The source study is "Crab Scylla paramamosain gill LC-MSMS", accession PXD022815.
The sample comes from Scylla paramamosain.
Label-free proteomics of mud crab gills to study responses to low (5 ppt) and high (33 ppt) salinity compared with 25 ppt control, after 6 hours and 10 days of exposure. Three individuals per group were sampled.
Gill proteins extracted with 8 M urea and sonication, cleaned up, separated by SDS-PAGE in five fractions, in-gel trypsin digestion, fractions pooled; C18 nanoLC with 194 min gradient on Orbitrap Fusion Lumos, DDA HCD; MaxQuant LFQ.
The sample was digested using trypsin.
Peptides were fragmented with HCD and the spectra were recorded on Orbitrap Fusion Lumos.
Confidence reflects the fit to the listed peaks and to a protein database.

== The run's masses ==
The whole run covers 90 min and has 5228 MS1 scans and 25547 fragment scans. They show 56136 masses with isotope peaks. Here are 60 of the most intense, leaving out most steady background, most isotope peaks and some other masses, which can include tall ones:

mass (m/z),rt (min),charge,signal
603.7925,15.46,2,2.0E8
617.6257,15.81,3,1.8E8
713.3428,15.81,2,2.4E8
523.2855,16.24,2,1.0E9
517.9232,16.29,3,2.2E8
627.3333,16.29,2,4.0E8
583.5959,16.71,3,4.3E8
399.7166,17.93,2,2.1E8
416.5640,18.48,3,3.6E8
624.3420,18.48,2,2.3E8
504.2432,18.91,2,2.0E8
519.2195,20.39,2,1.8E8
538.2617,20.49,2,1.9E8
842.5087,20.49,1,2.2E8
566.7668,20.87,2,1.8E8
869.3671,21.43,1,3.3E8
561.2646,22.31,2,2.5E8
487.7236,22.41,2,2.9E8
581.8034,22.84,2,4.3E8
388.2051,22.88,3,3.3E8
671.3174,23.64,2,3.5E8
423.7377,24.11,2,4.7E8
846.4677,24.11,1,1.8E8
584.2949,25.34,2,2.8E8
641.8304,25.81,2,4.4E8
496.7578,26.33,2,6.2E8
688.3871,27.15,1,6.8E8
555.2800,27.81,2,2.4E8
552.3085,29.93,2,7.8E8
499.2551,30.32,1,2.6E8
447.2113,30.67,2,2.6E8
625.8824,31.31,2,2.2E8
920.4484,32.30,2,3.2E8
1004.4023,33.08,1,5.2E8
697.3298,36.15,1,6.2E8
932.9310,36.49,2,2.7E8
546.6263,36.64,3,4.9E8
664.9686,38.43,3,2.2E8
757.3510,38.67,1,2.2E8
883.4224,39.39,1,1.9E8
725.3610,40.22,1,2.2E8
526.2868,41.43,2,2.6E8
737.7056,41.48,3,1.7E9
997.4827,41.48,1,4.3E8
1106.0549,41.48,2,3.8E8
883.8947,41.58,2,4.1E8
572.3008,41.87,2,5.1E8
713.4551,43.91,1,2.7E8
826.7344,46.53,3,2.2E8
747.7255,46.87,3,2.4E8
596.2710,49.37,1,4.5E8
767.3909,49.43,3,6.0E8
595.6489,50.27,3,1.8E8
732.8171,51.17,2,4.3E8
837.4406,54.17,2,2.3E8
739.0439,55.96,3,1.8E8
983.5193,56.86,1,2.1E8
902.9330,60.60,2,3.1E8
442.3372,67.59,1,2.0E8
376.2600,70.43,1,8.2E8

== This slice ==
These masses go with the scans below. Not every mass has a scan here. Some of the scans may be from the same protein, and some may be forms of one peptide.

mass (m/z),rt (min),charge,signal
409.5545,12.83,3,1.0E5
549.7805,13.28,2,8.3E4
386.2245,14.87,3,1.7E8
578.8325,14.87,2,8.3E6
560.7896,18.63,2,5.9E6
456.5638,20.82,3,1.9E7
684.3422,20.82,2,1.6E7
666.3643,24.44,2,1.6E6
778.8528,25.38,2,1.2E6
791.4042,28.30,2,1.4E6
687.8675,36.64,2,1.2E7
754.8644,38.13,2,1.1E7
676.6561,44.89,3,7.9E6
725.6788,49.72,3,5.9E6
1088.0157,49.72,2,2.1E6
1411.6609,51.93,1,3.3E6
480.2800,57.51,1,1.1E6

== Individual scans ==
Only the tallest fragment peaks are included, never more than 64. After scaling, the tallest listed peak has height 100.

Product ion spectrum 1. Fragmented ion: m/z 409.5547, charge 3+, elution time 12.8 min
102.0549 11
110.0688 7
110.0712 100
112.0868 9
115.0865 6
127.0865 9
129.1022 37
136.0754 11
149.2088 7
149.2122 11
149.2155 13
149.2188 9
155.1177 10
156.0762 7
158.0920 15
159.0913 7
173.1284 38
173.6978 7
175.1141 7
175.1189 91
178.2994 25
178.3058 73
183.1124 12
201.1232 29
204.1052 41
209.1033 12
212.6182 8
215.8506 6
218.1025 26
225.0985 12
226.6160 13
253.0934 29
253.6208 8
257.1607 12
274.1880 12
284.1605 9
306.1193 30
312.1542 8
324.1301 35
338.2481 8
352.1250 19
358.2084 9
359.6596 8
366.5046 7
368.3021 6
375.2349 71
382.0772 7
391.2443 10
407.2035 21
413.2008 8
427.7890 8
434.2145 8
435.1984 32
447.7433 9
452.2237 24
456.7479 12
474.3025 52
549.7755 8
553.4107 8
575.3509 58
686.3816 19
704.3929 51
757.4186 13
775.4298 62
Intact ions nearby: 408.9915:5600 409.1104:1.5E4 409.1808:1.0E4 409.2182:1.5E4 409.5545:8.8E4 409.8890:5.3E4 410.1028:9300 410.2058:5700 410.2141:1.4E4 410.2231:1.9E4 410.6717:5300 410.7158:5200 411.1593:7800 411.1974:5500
Interpreted peaks: 110.07 [imm. H], 175.12 [y1], 375.23 [y3], 775.43 [y7], 575.35 [y5], 474.30 [y4], 704.39 [y6], 173.13 [internal TV-28], 324.13 [internal ADH], 435.20 [b4-17], 201.12 [internal TV], 253.09 [internal DH], 218.10 [b4-17(2+)], 452.22 [b4], 686.38 [y6-18], 158.09 [y1-17], 757.42 [y7-18], 226.62 [b4(2+)], 257.16 [y2-17], 225.10 [internal DH-28], 183.11 [b2-17], 274.19 [y2], 456.75 [y8(2+)], 209.10 [internal HA], 102.05 [imm. E], 112.09 [imm. R-17], 447.74 [y8-18(2+)], 358.21 [y3-17], 549.78 [y10(2+)], 253.62 [b5-17(2+)], 434.21 [b4-18]
Best match: KADHAETVTVR (secure, 99%)

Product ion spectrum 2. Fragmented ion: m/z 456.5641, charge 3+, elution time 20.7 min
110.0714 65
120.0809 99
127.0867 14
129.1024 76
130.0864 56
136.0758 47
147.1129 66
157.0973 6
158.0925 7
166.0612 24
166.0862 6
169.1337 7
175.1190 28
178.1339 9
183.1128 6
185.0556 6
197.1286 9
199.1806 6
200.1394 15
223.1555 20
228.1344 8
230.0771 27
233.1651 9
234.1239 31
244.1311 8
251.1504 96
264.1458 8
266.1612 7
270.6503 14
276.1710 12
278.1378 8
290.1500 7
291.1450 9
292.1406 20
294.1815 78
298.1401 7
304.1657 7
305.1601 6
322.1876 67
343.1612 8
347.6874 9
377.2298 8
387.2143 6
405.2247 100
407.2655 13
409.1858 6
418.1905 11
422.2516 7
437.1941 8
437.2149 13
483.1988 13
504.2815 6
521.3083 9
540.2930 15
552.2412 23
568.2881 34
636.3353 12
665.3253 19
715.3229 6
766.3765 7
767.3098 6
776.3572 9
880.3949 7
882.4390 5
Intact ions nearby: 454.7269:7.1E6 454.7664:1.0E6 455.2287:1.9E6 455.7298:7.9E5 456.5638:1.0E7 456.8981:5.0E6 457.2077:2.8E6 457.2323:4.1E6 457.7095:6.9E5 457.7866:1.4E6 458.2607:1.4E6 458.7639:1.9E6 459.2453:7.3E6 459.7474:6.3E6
Interpreted peaks: 405.22 [b3-17], 120.08 [imm. F], 251.15 [b2], 294.18 [y2], 129.10 [y1-18], 147.11 [y1], 110.07 [imm. H], 130.09 [y1-17], 136.08 [imm. Y], 568.29 [b4-17], 230.08 [internal DN], 223.16 [a2], 200.14 [internal NI-28], 407.27 [y3], 276.17 [y2-18], 636.34 [y5], 521.31 [y4], 343.16 [internal DNI], 228.13 [internal NI], 422.25 [b3], 715.32 [b5-17], 504.28 [y4-17], 882.44 [y7-64]
Best match: LHK(carb)YM(ox)DNIFK (probable, 90%)

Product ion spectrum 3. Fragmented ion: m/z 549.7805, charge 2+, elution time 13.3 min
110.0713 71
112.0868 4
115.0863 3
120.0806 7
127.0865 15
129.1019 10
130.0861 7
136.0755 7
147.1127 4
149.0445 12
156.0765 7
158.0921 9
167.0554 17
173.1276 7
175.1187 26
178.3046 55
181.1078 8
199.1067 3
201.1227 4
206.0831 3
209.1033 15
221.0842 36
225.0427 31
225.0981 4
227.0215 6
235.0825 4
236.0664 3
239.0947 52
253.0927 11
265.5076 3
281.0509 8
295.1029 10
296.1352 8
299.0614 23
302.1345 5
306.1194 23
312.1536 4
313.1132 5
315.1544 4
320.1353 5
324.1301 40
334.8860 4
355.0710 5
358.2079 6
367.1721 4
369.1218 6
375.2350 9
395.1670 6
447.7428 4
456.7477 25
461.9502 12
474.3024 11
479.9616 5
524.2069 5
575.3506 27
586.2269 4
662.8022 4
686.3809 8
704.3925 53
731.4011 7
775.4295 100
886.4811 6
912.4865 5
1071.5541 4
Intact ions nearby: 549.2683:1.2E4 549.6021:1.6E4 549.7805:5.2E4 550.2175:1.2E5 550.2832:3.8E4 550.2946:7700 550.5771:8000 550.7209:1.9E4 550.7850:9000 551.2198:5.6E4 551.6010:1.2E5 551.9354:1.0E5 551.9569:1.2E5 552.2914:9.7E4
Compared with scan 1, this peptide measures about 128.10 Da lighter. Shared peaks include that scan's y1, y3, y4, y5, y6, y7 and y8(2+). Shifted by that mass: that scan's b4 to 324.13 (b3 here).
Interpreted peaks: 775.43 [y7], 110.07 [imm. H], 704.39 [y6], 324.13 [b3], 575.35 [y5], 175.12 [y1], 456.75 [y8(2+)], 306.12 [b3-18], 209.10 [internal HA], 253.09 [internal DH], 474.30 [y4], 158.09 [y1-17], 375.24 [y3], 686.38 [y6-18], 181.11 [internal HA-28], 296.14 [a3], 173.13 [internal TV-28], 358.21 [y3-17], 395.17 [b4], 912.49 [y8], 524.21 [b5], 302.13 [internal AET], 225.10 [internal DH-28], 112.09 [imm. R-17], 201.12 [internal TV], 367.17 [a4], 447.74 [y8-18(2+)]
Best match: ADHAETVTVR (secure, 99%)

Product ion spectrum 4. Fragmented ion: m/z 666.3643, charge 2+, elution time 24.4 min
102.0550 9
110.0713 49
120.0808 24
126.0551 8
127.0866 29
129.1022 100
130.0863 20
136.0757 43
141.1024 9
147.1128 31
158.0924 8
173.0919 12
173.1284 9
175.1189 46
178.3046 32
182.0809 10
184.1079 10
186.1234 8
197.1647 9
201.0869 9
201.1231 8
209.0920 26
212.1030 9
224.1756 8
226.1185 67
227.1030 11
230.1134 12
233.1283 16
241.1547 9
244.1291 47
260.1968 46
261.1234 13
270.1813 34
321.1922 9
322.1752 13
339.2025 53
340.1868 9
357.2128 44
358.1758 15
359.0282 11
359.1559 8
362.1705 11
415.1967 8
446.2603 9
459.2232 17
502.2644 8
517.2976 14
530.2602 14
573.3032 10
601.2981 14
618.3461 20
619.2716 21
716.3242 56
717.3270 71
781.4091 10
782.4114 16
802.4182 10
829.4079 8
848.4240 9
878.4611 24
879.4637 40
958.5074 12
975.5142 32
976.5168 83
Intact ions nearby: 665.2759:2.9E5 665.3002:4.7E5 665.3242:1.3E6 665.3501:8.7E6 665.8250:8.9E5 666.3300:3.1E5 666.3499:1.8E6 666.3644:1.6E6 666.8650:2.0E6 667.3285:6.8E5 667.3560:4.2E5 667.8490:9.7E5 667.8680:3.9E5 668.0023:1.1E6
Interpreted peaks: 129.10 [y1-18], 226.12 [b2-18], 339.20 [b3-18], 244.13 [b2], 260.20 [y2], 357.21 [b3], 136.08 [imm. Y], 975.51 [y9], 147.11 [y1], 878.46 [y8], 619.27 [internal PYTAAD], 618.35 [y6], 130.09 [y1-17], 459.22 [internal PPYT], 358.18 [internal PPY], 530.26 [internal PPYTA], 601.30 [internal PPYTAA], 517.30 [y5], 362.17 [internal PYT], 227.10 [b2-17], 781.41 [y7], 446.26 [y4], 340.19 [b3-17], 359.16 [internal TAAD]
Best match: DKLPPYTAADLK (secure, 99%)

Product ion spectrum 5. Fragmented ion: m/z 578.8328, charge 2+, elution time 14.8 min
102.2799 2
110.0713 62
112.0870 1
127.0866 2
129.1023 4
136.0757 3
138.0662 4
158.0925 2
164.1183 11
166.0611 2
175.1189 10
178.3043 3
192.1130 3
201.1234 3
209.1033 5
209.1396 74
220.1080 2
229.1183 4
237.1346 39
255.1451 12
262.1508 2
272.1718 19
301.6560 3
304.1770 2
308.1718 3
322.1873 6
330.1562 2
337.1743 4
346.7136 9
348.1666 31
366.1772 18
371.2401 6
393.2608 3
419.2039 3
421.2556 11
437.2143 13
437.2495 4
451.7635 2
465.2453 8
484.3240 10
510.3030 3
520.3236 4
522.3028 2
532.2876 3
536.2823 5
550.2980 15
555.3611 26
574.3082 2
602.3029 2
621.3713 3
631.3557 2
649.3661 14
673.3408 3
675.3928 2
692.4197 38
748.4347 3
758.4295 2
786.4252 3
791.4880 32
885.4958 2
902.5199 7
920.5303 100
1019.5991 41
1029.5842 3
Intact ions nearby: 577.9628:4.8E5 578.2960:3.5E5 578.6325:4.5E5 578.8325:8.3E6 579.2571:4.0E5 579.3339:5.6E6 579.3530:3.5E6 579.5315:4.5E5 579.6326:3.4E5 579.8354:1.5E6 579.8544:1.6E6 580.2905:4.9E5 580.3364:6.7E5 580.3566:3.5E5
Interpreted peaks: 920.53 [y8], 209.14 [a2], 110.07 [imm. H], 1019.60 [y9], 237.13 [b2], 692.42 [y6], 791.49 [y7], 348.17 [b3-18], 555.36 [y5], 272.17 [y2], 366.18 [b3], 437.21 [internal EVHA], 255.15 [y2-17], 421.26 [internal VHAL], 484.32 [y4], 175.12 [y1], 346.71 [y6(2+)], 465.25 [b4], 902.52 [y8-18], 371.24 [y3], 322.19 [internal HAL], 209.10 [internal HA], 337.17 [b6(2+)], 437.25 [a4], 229.12 [internal VE], 301.66 [b5(2+)], 308.17 [internal VHA], 673.34 [b6], 786.43 [b7], 510.30 [y9(2+)], 201.12 [internal VE-28], 574.31 [a5], 602.30 [b5], 885.50 [b8], 451.76 [y8-18(2+)], 675.39 [y6-17], 158.09 [y1-17], 758.43 [a7], 112.09 [imm. R-17]
Best match: HVEVHALVPR (secure, 99%)

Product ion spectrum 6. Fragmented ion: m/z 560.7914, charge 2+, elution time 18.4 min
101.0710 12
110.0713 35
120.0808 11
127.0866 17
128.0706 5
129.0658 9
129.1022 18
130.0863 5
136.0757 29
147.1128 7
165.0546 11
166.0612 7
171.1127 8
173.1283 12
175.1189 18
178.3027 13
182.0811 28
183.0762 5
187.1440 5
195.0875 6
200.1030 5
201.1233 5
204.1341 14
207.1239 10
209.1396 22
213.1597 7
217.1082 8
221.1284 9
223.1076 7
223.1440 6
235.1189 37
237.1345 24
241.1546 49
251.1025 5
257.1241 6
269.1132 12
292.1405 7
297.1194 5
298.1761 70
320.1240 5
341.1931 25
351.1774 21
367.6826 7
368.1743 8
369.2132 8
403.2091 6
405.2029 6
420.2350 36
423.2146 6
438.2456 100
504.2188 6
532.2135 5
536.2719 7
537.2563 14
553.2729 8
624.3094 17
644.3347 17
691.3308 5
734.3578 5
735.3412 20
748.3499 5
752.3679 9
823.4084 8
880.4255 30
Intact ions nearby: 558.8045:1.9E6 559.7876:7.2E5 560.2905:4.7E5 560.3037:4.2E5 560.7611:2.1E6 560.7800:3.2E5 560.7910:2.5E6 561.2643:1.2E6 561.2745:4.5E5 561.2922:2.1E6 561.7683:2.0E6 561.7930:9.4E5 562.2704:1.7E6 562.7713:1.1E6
Interpreted peaks: 438.25 [y4], 298.18 [b3], 241.15 [b2], 235.12 [internal PH], 420.24 [y4-18], 110.07 [imm. H], 880.43 [y9], 341.19 [y3], 735.34 [y7-17], 129.10 [y1-18], 624.31 [y6], 204.13 [y2], 101.07 [imm. Q], 207.12 [internal PH-28], 129.07 [internal GA], 752.37 [y7], 368.17 [y7-17(2+)], 369.21 [b4], 823.41 [y8], 553.27 [y5], 171.11 [internal LG], 213.16 [a2], 147.11 [y1], 292.14 [internal PHG], 367.68 [y7-18(2+)], 195.09 [internal HG], 257.12 [internal GAQ], 223.14 [b2-18], 734.36 [y7-18], 200.10 [internal AQ], 130.09 [y1-17], 128.07 [b1]
Best match: (fo)-VLGAQADPHGK (probable, 90%)

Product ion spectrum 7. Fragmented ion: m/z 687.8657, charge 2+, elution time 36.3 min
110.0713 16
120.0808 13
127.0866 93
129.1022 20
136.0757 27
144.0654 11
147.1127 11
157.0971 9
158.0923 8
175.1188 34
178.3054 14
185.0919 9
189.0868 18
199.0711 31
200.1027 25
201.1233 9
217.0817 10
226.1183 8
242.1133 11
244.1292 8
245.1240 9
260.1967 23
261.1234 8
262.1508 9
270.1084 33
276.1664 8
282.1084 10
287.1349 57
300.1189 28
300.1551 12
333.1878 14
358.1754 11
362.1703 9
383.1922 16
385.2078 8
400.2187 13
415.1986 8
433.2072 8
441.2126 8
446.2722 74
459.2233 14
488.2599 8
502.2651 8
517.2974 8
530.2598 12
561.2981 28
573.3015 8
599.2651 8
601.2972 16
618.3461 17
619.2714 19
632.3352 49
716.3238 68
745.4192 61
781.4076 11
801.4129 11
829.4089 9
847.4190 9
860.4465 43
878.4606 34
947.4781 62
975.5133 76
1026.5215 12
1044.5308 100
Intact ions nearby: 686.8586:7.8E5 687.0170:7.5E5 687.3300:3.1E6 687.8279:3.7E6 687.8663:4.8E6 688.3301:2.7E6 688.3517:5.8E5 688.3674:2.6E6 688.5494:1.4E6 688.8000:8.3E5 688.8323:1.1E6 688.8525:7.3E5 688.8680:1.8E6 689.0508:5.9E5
Against scan 4, the neutral mass is about 43.00 Da heavier. Recurring here: that scan's y1, y2, y5, y6, y7, y8 and y9. Moved by the same mass: scan 4's b2 to 287.13, b3 to 400.22.
Interpreted peaks: 975.51 [y9], 287.13 [b2], 860.45 [y8-18], 878.46 [y8], 270.11 [b2-17], 136.08 [imm. Y], 260.20 [y2], 129.10 [y1-18], 619.27 [internal PYTAAD], 618.35 [y6], 383.19 [b3-17], 601.30 [internal PPYTAA], 459.22 [internal PPYT], 400.22 [b3], 300.16 [internal ADL], 530.26 [internal PPYTA], 358.18 [internal PPY], 147.11 [y1], 781.41 [y7], 362.17 [internal PYT], 517.30 [y5], 488.26 [y9(2+)], 226.12 [internal TAA-18], 433.21 [internal PYTA], 244.13 [internal TAA]
Best match: DK(carb)LPPYTAADLK (probable, 90%)

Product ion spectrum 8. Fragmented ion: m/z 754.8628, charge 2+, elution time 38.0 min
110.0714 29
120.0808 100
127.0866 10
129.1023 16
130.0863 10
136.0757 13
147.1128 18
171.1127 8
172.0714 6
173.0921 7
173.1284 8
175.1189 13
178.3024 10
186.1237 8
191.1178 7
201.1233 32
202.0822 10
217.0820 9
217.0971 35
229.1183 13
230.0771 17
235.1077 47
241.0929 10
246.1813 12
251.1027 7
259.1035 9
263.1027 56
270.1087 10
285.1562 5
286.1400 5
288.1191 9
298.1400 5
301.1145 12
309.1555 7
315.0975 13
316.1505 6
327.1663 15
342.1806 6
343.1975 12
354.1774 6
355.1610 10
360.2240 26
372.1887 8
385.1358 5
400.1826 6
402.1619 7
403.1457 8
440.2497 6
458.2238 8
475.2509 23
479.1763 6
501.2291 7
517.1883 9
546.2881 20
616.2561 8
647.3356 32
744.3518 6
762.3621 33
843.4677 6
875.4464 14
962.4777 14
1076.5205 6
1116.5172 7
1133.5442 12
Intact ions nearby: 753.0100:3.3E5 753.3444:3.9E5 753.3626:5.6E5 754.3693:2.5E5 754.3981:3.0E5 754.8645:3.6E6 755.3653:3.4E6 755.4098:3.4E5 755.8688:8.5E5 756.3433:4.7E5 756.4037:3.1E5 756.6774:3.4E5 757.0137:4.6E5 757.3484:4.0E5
Interpreted peaks: 120.08 [imm. F], 263.10 [b2], 235.11 [a2], 762.36 [y7], 201.12 [internal SL], 647.34 [y6], 360.22 [y3], 475.25 [y4], 546.29 [y5], 147.11 [y1], 230.08 [internal DN], 129.10 [y1-18], 962.48 [y9], 875.45 [y8], 229.12 [internal DL], 246.18 [y2], 1133.54 [y11], 343.20 [y3-17], 301.11 [internal ADN], 270.11 [internal DTA-18], 241.09 [internal GNS-18], 130.09 [y1-17], 202.08 [internal NS], 217.08 [internal DT], 288.12 [internal DTA], 259.10 [internal GNS], 372.19 [internal LGNS], 458.22 [y4-17], 403.15 [internal DTAD], 173.13 [internal SL-28], 171.11 [internal LG], 402.16 [internal TADN], 173.09 [internal TA], 1116.52 [y11-17], 316.15 [internal SLD], 400.18 [internal DLGN], 172.07 [internal GN], 744.35 [y7-18], 1076.52 [y10], 286.14 [internal DLG], 285.16 [internal LGN], 298.14 [internal SLD-18]
Best match: FDLGNSLDTADNVK (secure, 99%)

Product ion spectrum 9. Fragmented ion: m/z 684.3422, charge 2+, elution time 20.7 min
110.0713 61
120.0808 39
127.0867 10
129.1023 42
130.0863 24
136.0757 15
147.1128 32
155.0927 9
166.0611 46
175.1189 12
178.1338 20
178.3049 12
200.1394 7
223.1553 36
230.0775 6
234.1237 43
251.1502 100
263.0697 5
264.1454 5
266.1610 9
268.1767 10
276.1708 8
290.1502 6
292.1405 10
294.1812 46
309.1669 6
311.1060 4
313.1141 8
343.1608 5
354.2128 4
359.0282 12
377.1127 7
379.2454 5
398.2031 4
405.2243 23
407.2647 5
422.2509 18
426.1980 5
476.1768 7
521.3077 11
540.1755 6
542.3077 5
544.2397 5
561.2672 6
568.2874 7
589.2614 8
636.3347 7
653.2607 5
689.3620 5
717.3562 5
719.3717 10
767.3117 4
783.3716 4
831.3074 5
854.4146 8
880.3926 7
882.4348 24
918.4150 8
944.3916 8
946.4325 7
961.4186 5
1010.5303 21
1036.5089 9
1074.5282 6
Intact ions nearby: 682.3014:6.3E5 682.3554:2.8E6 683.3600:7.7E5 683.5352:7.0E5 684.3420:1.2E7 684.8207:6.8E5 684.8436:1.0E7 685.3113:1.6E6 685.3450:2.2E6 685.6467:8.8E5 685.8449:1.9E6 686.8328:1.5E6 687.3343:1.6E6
The same neutral mass as scan 2, at another charge and at about the same time. The peaks in common include scan 2's b2, b3, y1, y2, y3, y4 and y5.
Interpreted peaks: 251.15 [b2], 110.07 [imm. H], 294.18 [y2], 129.10 [y1-18], 120.08 [imm. F], 223.16 [a2], 147.11 [y1], 882.43 [y7-64], 130.09 [y1-17], 405.22 [b3-17], 422.25 [b3], 136.08 [imm. Y], 521.31 [y4], 719.37 [y6-64], 944.39 [b7-17], 276.17 [y2-18], 377.11 [internal M(ox)DN], 568.29 [b4-17], 636.33 [y5], 946.43 [y7], 540.18 [internal YM(ox)DN], 309.17 [internal HK(carb)], 230.08 [internal DN], 407.26 [y3], 961.42 [b7], 263.07 [internal M(ox)D], 343.16 [internal DNI], 783.37 [y6], 311.11 [internal YM(ox)]
Best match: LHK(carb)YM(ox)DNIFK (probable, 90%)

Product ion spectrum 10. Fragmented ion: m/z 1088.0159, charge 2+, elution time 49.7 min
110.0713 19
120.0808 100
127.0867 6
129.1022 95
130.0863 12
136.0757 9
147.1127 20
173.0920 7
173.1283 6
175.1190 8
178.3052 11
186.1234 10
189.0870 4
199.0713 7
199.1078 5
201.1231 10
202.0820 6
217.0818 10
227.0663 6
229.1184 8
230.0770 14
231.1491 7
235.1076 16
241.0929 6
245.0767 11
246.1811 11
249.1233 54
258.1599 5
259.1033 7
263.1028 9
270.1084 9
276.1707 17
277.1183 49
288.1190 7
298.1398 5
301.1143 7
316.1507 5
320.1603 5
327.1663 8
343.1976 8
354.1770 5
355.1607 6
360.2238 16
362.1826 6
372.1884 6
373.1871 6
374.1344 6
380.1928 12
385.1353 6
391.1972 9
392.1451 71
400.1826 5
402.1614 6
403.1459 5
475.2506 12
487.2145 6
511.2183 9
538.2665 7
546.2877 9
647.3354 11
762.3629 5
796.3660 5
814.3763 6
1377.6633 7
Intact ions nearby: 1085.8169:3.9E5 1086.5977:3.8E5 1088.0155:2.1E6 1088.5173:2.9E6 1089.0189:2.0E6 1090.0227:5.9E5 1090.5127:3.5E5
Against scan 8, the neutral mass is about 666.31 Da heavier. Shared peaks include scan 8's y1, y2, y3, y4, y5, y6 and y7.
Interpreted peaks: 120.08 [imm. F], 129.10 [y1-18], 392.15 [b3], 249.12 [a2], 277.12 [b2], 147.11 [y1], 276.17 [internal FK], 360.22 [y3], 235.11 [internal DF-28], 230.08 [internal DN], 130.09 [y1-17], 475.25 [y4], 647.34 [y6], 246.18 [y2], 245.08 [internal ED], 217.08 [internal DT], 201.12 [internal SL], 546.29 [y5], 263.10 [internal DF], 270.11 [internal DTA-18], 391.20 [internal DFK], 343.20 [y3-17], 229.12 [internal DL], 301.11 [internal ADN], 288.12 [internal DTA], 259.10 [internal GNS], 173.09 [internal TA], 538.27 [internal DFKF], 199.07 [internal DT-18], 814.38 [b6], 372.19 [internal LGNS], 241.09 [internal GNS-18], 402.16 [internal TADN], 374.13 [b3-18], 202.08 [internal NS], 227.07 [internal ED-18], 173.13 [internal SL-28], 316.15 [internal SLD], 762.36 [y7], 403.15 [internal DTAD], 796.37 [b6-18], 298.14 [internal SLD-18], 400.18 [internal DLGN], 189.09 [internal DT-28]
Best match: FEDFKFDLGNSLDTADNVK (secure, 99%)

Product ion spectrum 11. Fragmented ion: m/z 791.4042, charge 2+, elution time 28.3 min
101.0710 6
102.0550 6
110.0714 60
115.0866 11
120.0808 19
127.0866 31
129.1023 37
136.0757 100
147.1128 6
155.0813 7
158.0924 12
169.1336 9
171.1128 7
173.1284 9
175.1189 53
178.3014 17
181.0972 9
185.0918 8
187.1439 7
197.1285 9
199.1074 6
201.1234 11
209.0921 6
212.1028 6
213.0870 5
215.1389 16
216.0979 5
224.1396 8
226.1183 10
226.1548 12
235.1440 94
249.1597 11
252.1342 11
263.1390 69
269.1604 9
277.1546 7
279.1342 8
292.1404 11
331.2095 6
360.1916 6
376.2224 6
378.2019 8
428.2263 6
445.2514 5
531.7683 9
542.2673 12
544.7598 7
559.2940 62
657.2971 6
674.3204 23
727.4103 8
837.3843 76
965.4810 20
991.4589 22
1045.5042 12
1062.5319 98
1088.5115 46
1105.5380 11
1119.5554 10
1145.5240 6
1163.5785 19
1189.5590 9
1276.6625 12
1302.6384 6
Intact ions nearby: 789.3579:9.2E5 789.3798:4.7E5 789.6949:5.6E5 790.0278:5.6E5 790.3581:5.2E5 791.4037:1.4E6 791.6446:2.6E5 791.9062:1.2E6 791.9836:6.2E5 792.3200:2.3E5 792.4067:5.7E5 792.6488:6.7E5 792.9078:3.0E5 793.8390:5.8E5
Interpreted peaks: no ion series assigned
Best match: none found

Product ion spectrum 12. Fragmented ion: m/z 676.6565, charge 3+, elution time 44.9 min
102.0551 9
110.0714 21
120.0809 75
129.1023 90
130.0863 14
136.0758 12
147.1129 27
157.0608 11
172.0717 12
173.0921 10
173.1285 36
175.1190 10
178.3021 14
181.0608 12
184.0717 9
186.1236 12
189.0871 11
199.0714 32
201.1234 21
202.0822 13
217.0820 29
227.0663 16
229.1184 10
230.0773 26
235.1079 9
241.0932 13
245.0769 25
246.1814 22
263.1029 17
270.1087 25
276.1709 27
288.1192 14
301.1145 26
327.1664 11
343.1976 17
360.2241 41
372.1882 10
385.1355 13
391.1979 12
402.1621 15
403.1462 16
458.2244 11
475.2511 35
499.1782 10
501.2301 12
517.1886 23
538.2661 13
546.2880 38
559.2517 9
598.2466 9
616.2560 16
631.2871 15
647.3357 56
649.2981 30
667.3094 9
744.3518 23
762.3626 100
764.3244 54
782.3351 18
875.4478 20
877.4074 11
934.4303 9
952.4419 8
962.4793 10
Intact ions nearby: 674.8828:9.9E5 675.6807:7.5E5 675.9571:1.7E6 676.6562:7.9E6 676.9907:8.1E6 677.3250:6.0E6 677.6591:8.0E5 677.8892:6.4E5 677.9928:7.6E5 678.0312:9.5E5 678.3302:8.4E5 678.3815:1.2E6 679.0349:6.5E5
Compared with scan 10, this peptide measures about 147.07 Da lighter. Shared peaks include that scan's y1, y2, y3, y4, y5, y6 and y7. Moved by the same mass: scan 10's b3 to 245.08 (b2 here), b6 to 667.31 (b5 here).
Interpreted peaks: 762.36 [y7], 129.10 [y1-18], 120.08 [imm. F], 647.34 [y6], 764.32 [b6-18], 360.22 [y3], 546.29 [y5], 173.13 [internal SL-28], 475.25 [y4], 649.30 [b5-18], 217.08 [a2], 147.11 [y1], 276.17 [internal FK], 301.11 [internal ADN], 230.08 [internal DN], 245.08 [b2], 270.11 [internal DTA-18], 744.35 [y7-18], 246.18 [y2], 201.12 [internal SL], 875.45 [y8], 782.34 [b6], 343.20 [y3-17], 263.10 [internal DF], 403.15 [internal DTAD], 227.07 [b2-18], 402.16 [internal TADN], 288.12 [internal DTA], 130.09 [y1-17], 538.27 [internal DFKF], 202.08 [internal NS], 391.20 [internal DFK], 172.07 [internal GN], 458.22 [y4-17], 877.41 [b7-18], 173.09 [internal TA], 229.12 [internal DL], 372.19 [internal LGNS], 962.48 [y9], 934.43 [b8-18], 102.06 [a1], 235.11 [internal DF-28], 184.07 [internal NS-18], 667.31 [b5], 952.44 [b8]
Best match: EDFKFDLGNSLDTADNVK (secure, 99%)

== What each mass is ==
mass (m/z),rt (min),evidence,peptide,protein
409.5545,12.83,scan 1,KADHAETVTVR,Tyrosinase copper-binding domain-containing protein (A0AAW0UDF1)
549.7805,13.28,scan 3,ADHAETVTVR,Tyrosinase copper-binding domain-containing protein (A0AAW0UDF1)
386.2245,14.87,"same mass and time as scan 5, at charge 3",HVEVHALVPR,Tyrosinase copper-binding domain-containing protein (A0AAW0UDF1)
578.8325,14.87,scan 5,HVEVHALVPR,Tyrosinase copper-binding domain-containing protein (A0AAW0UDF1)
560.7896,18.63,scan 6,(fo)-VLGAQADPHGK,Tyrosinase copper-binding domain-containing protein (A0AAW0UDF1)
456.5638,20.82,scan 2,LHK(carb)YM(ox)DNIFK,Tyrosinase copper-binding domain-containing protein (A0AAW0UDF1)
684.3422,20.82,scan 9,LHK(carb)YM(ox)DNIFK,Tyrosinase copper-binding domain-containing protein (A0AAW0UDF1)
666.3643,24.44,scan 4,DKLPPYTAADLK,Tyrosinase copper-binding domain-containing protein (A0AAW0UDF1)
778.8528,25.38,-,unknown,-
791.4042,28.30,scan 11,unknown,-
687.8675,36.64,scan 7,DK(carb)LPPYTAADLK,Tyrosinase copper-binding domain-containing protein (A0AAW0UDF1)
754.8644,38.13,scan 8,FDLGNSLDTADNVK,Tyrosinase copper-binding domain-containing protein (A0AAW0UDF1)
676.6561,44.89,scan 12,EDFKFDLGNSLDTADNVK,Tyrosinase copper-binding domain-containing protein (A0AAW0UDF1)
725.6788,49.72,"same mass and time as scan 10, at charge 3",FEDFKFDLGNSLDTADNVK,Tyrosinase copper-binding domain-containing protein (A0AAW0UDF1)
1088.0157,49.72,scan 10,FEDFKFDLGNSLDTADNVK,Tyrosinase copper-binding domain-containing protein (A0AAW0UDF1)
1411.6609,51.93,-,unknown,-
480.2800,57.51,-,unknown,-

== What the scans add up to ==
- Scans 1, 2, 3, 4, 5, 6, 7, 8, 9, 10 and 12: 9 peptides of Tyrosinase copper-binding domain-containing protein (O3P69_004988, A0AAW0UDF1). These scans cover residues 363-373, 396-405, 409-420, 438-466 and 479-489 of its 834 residues.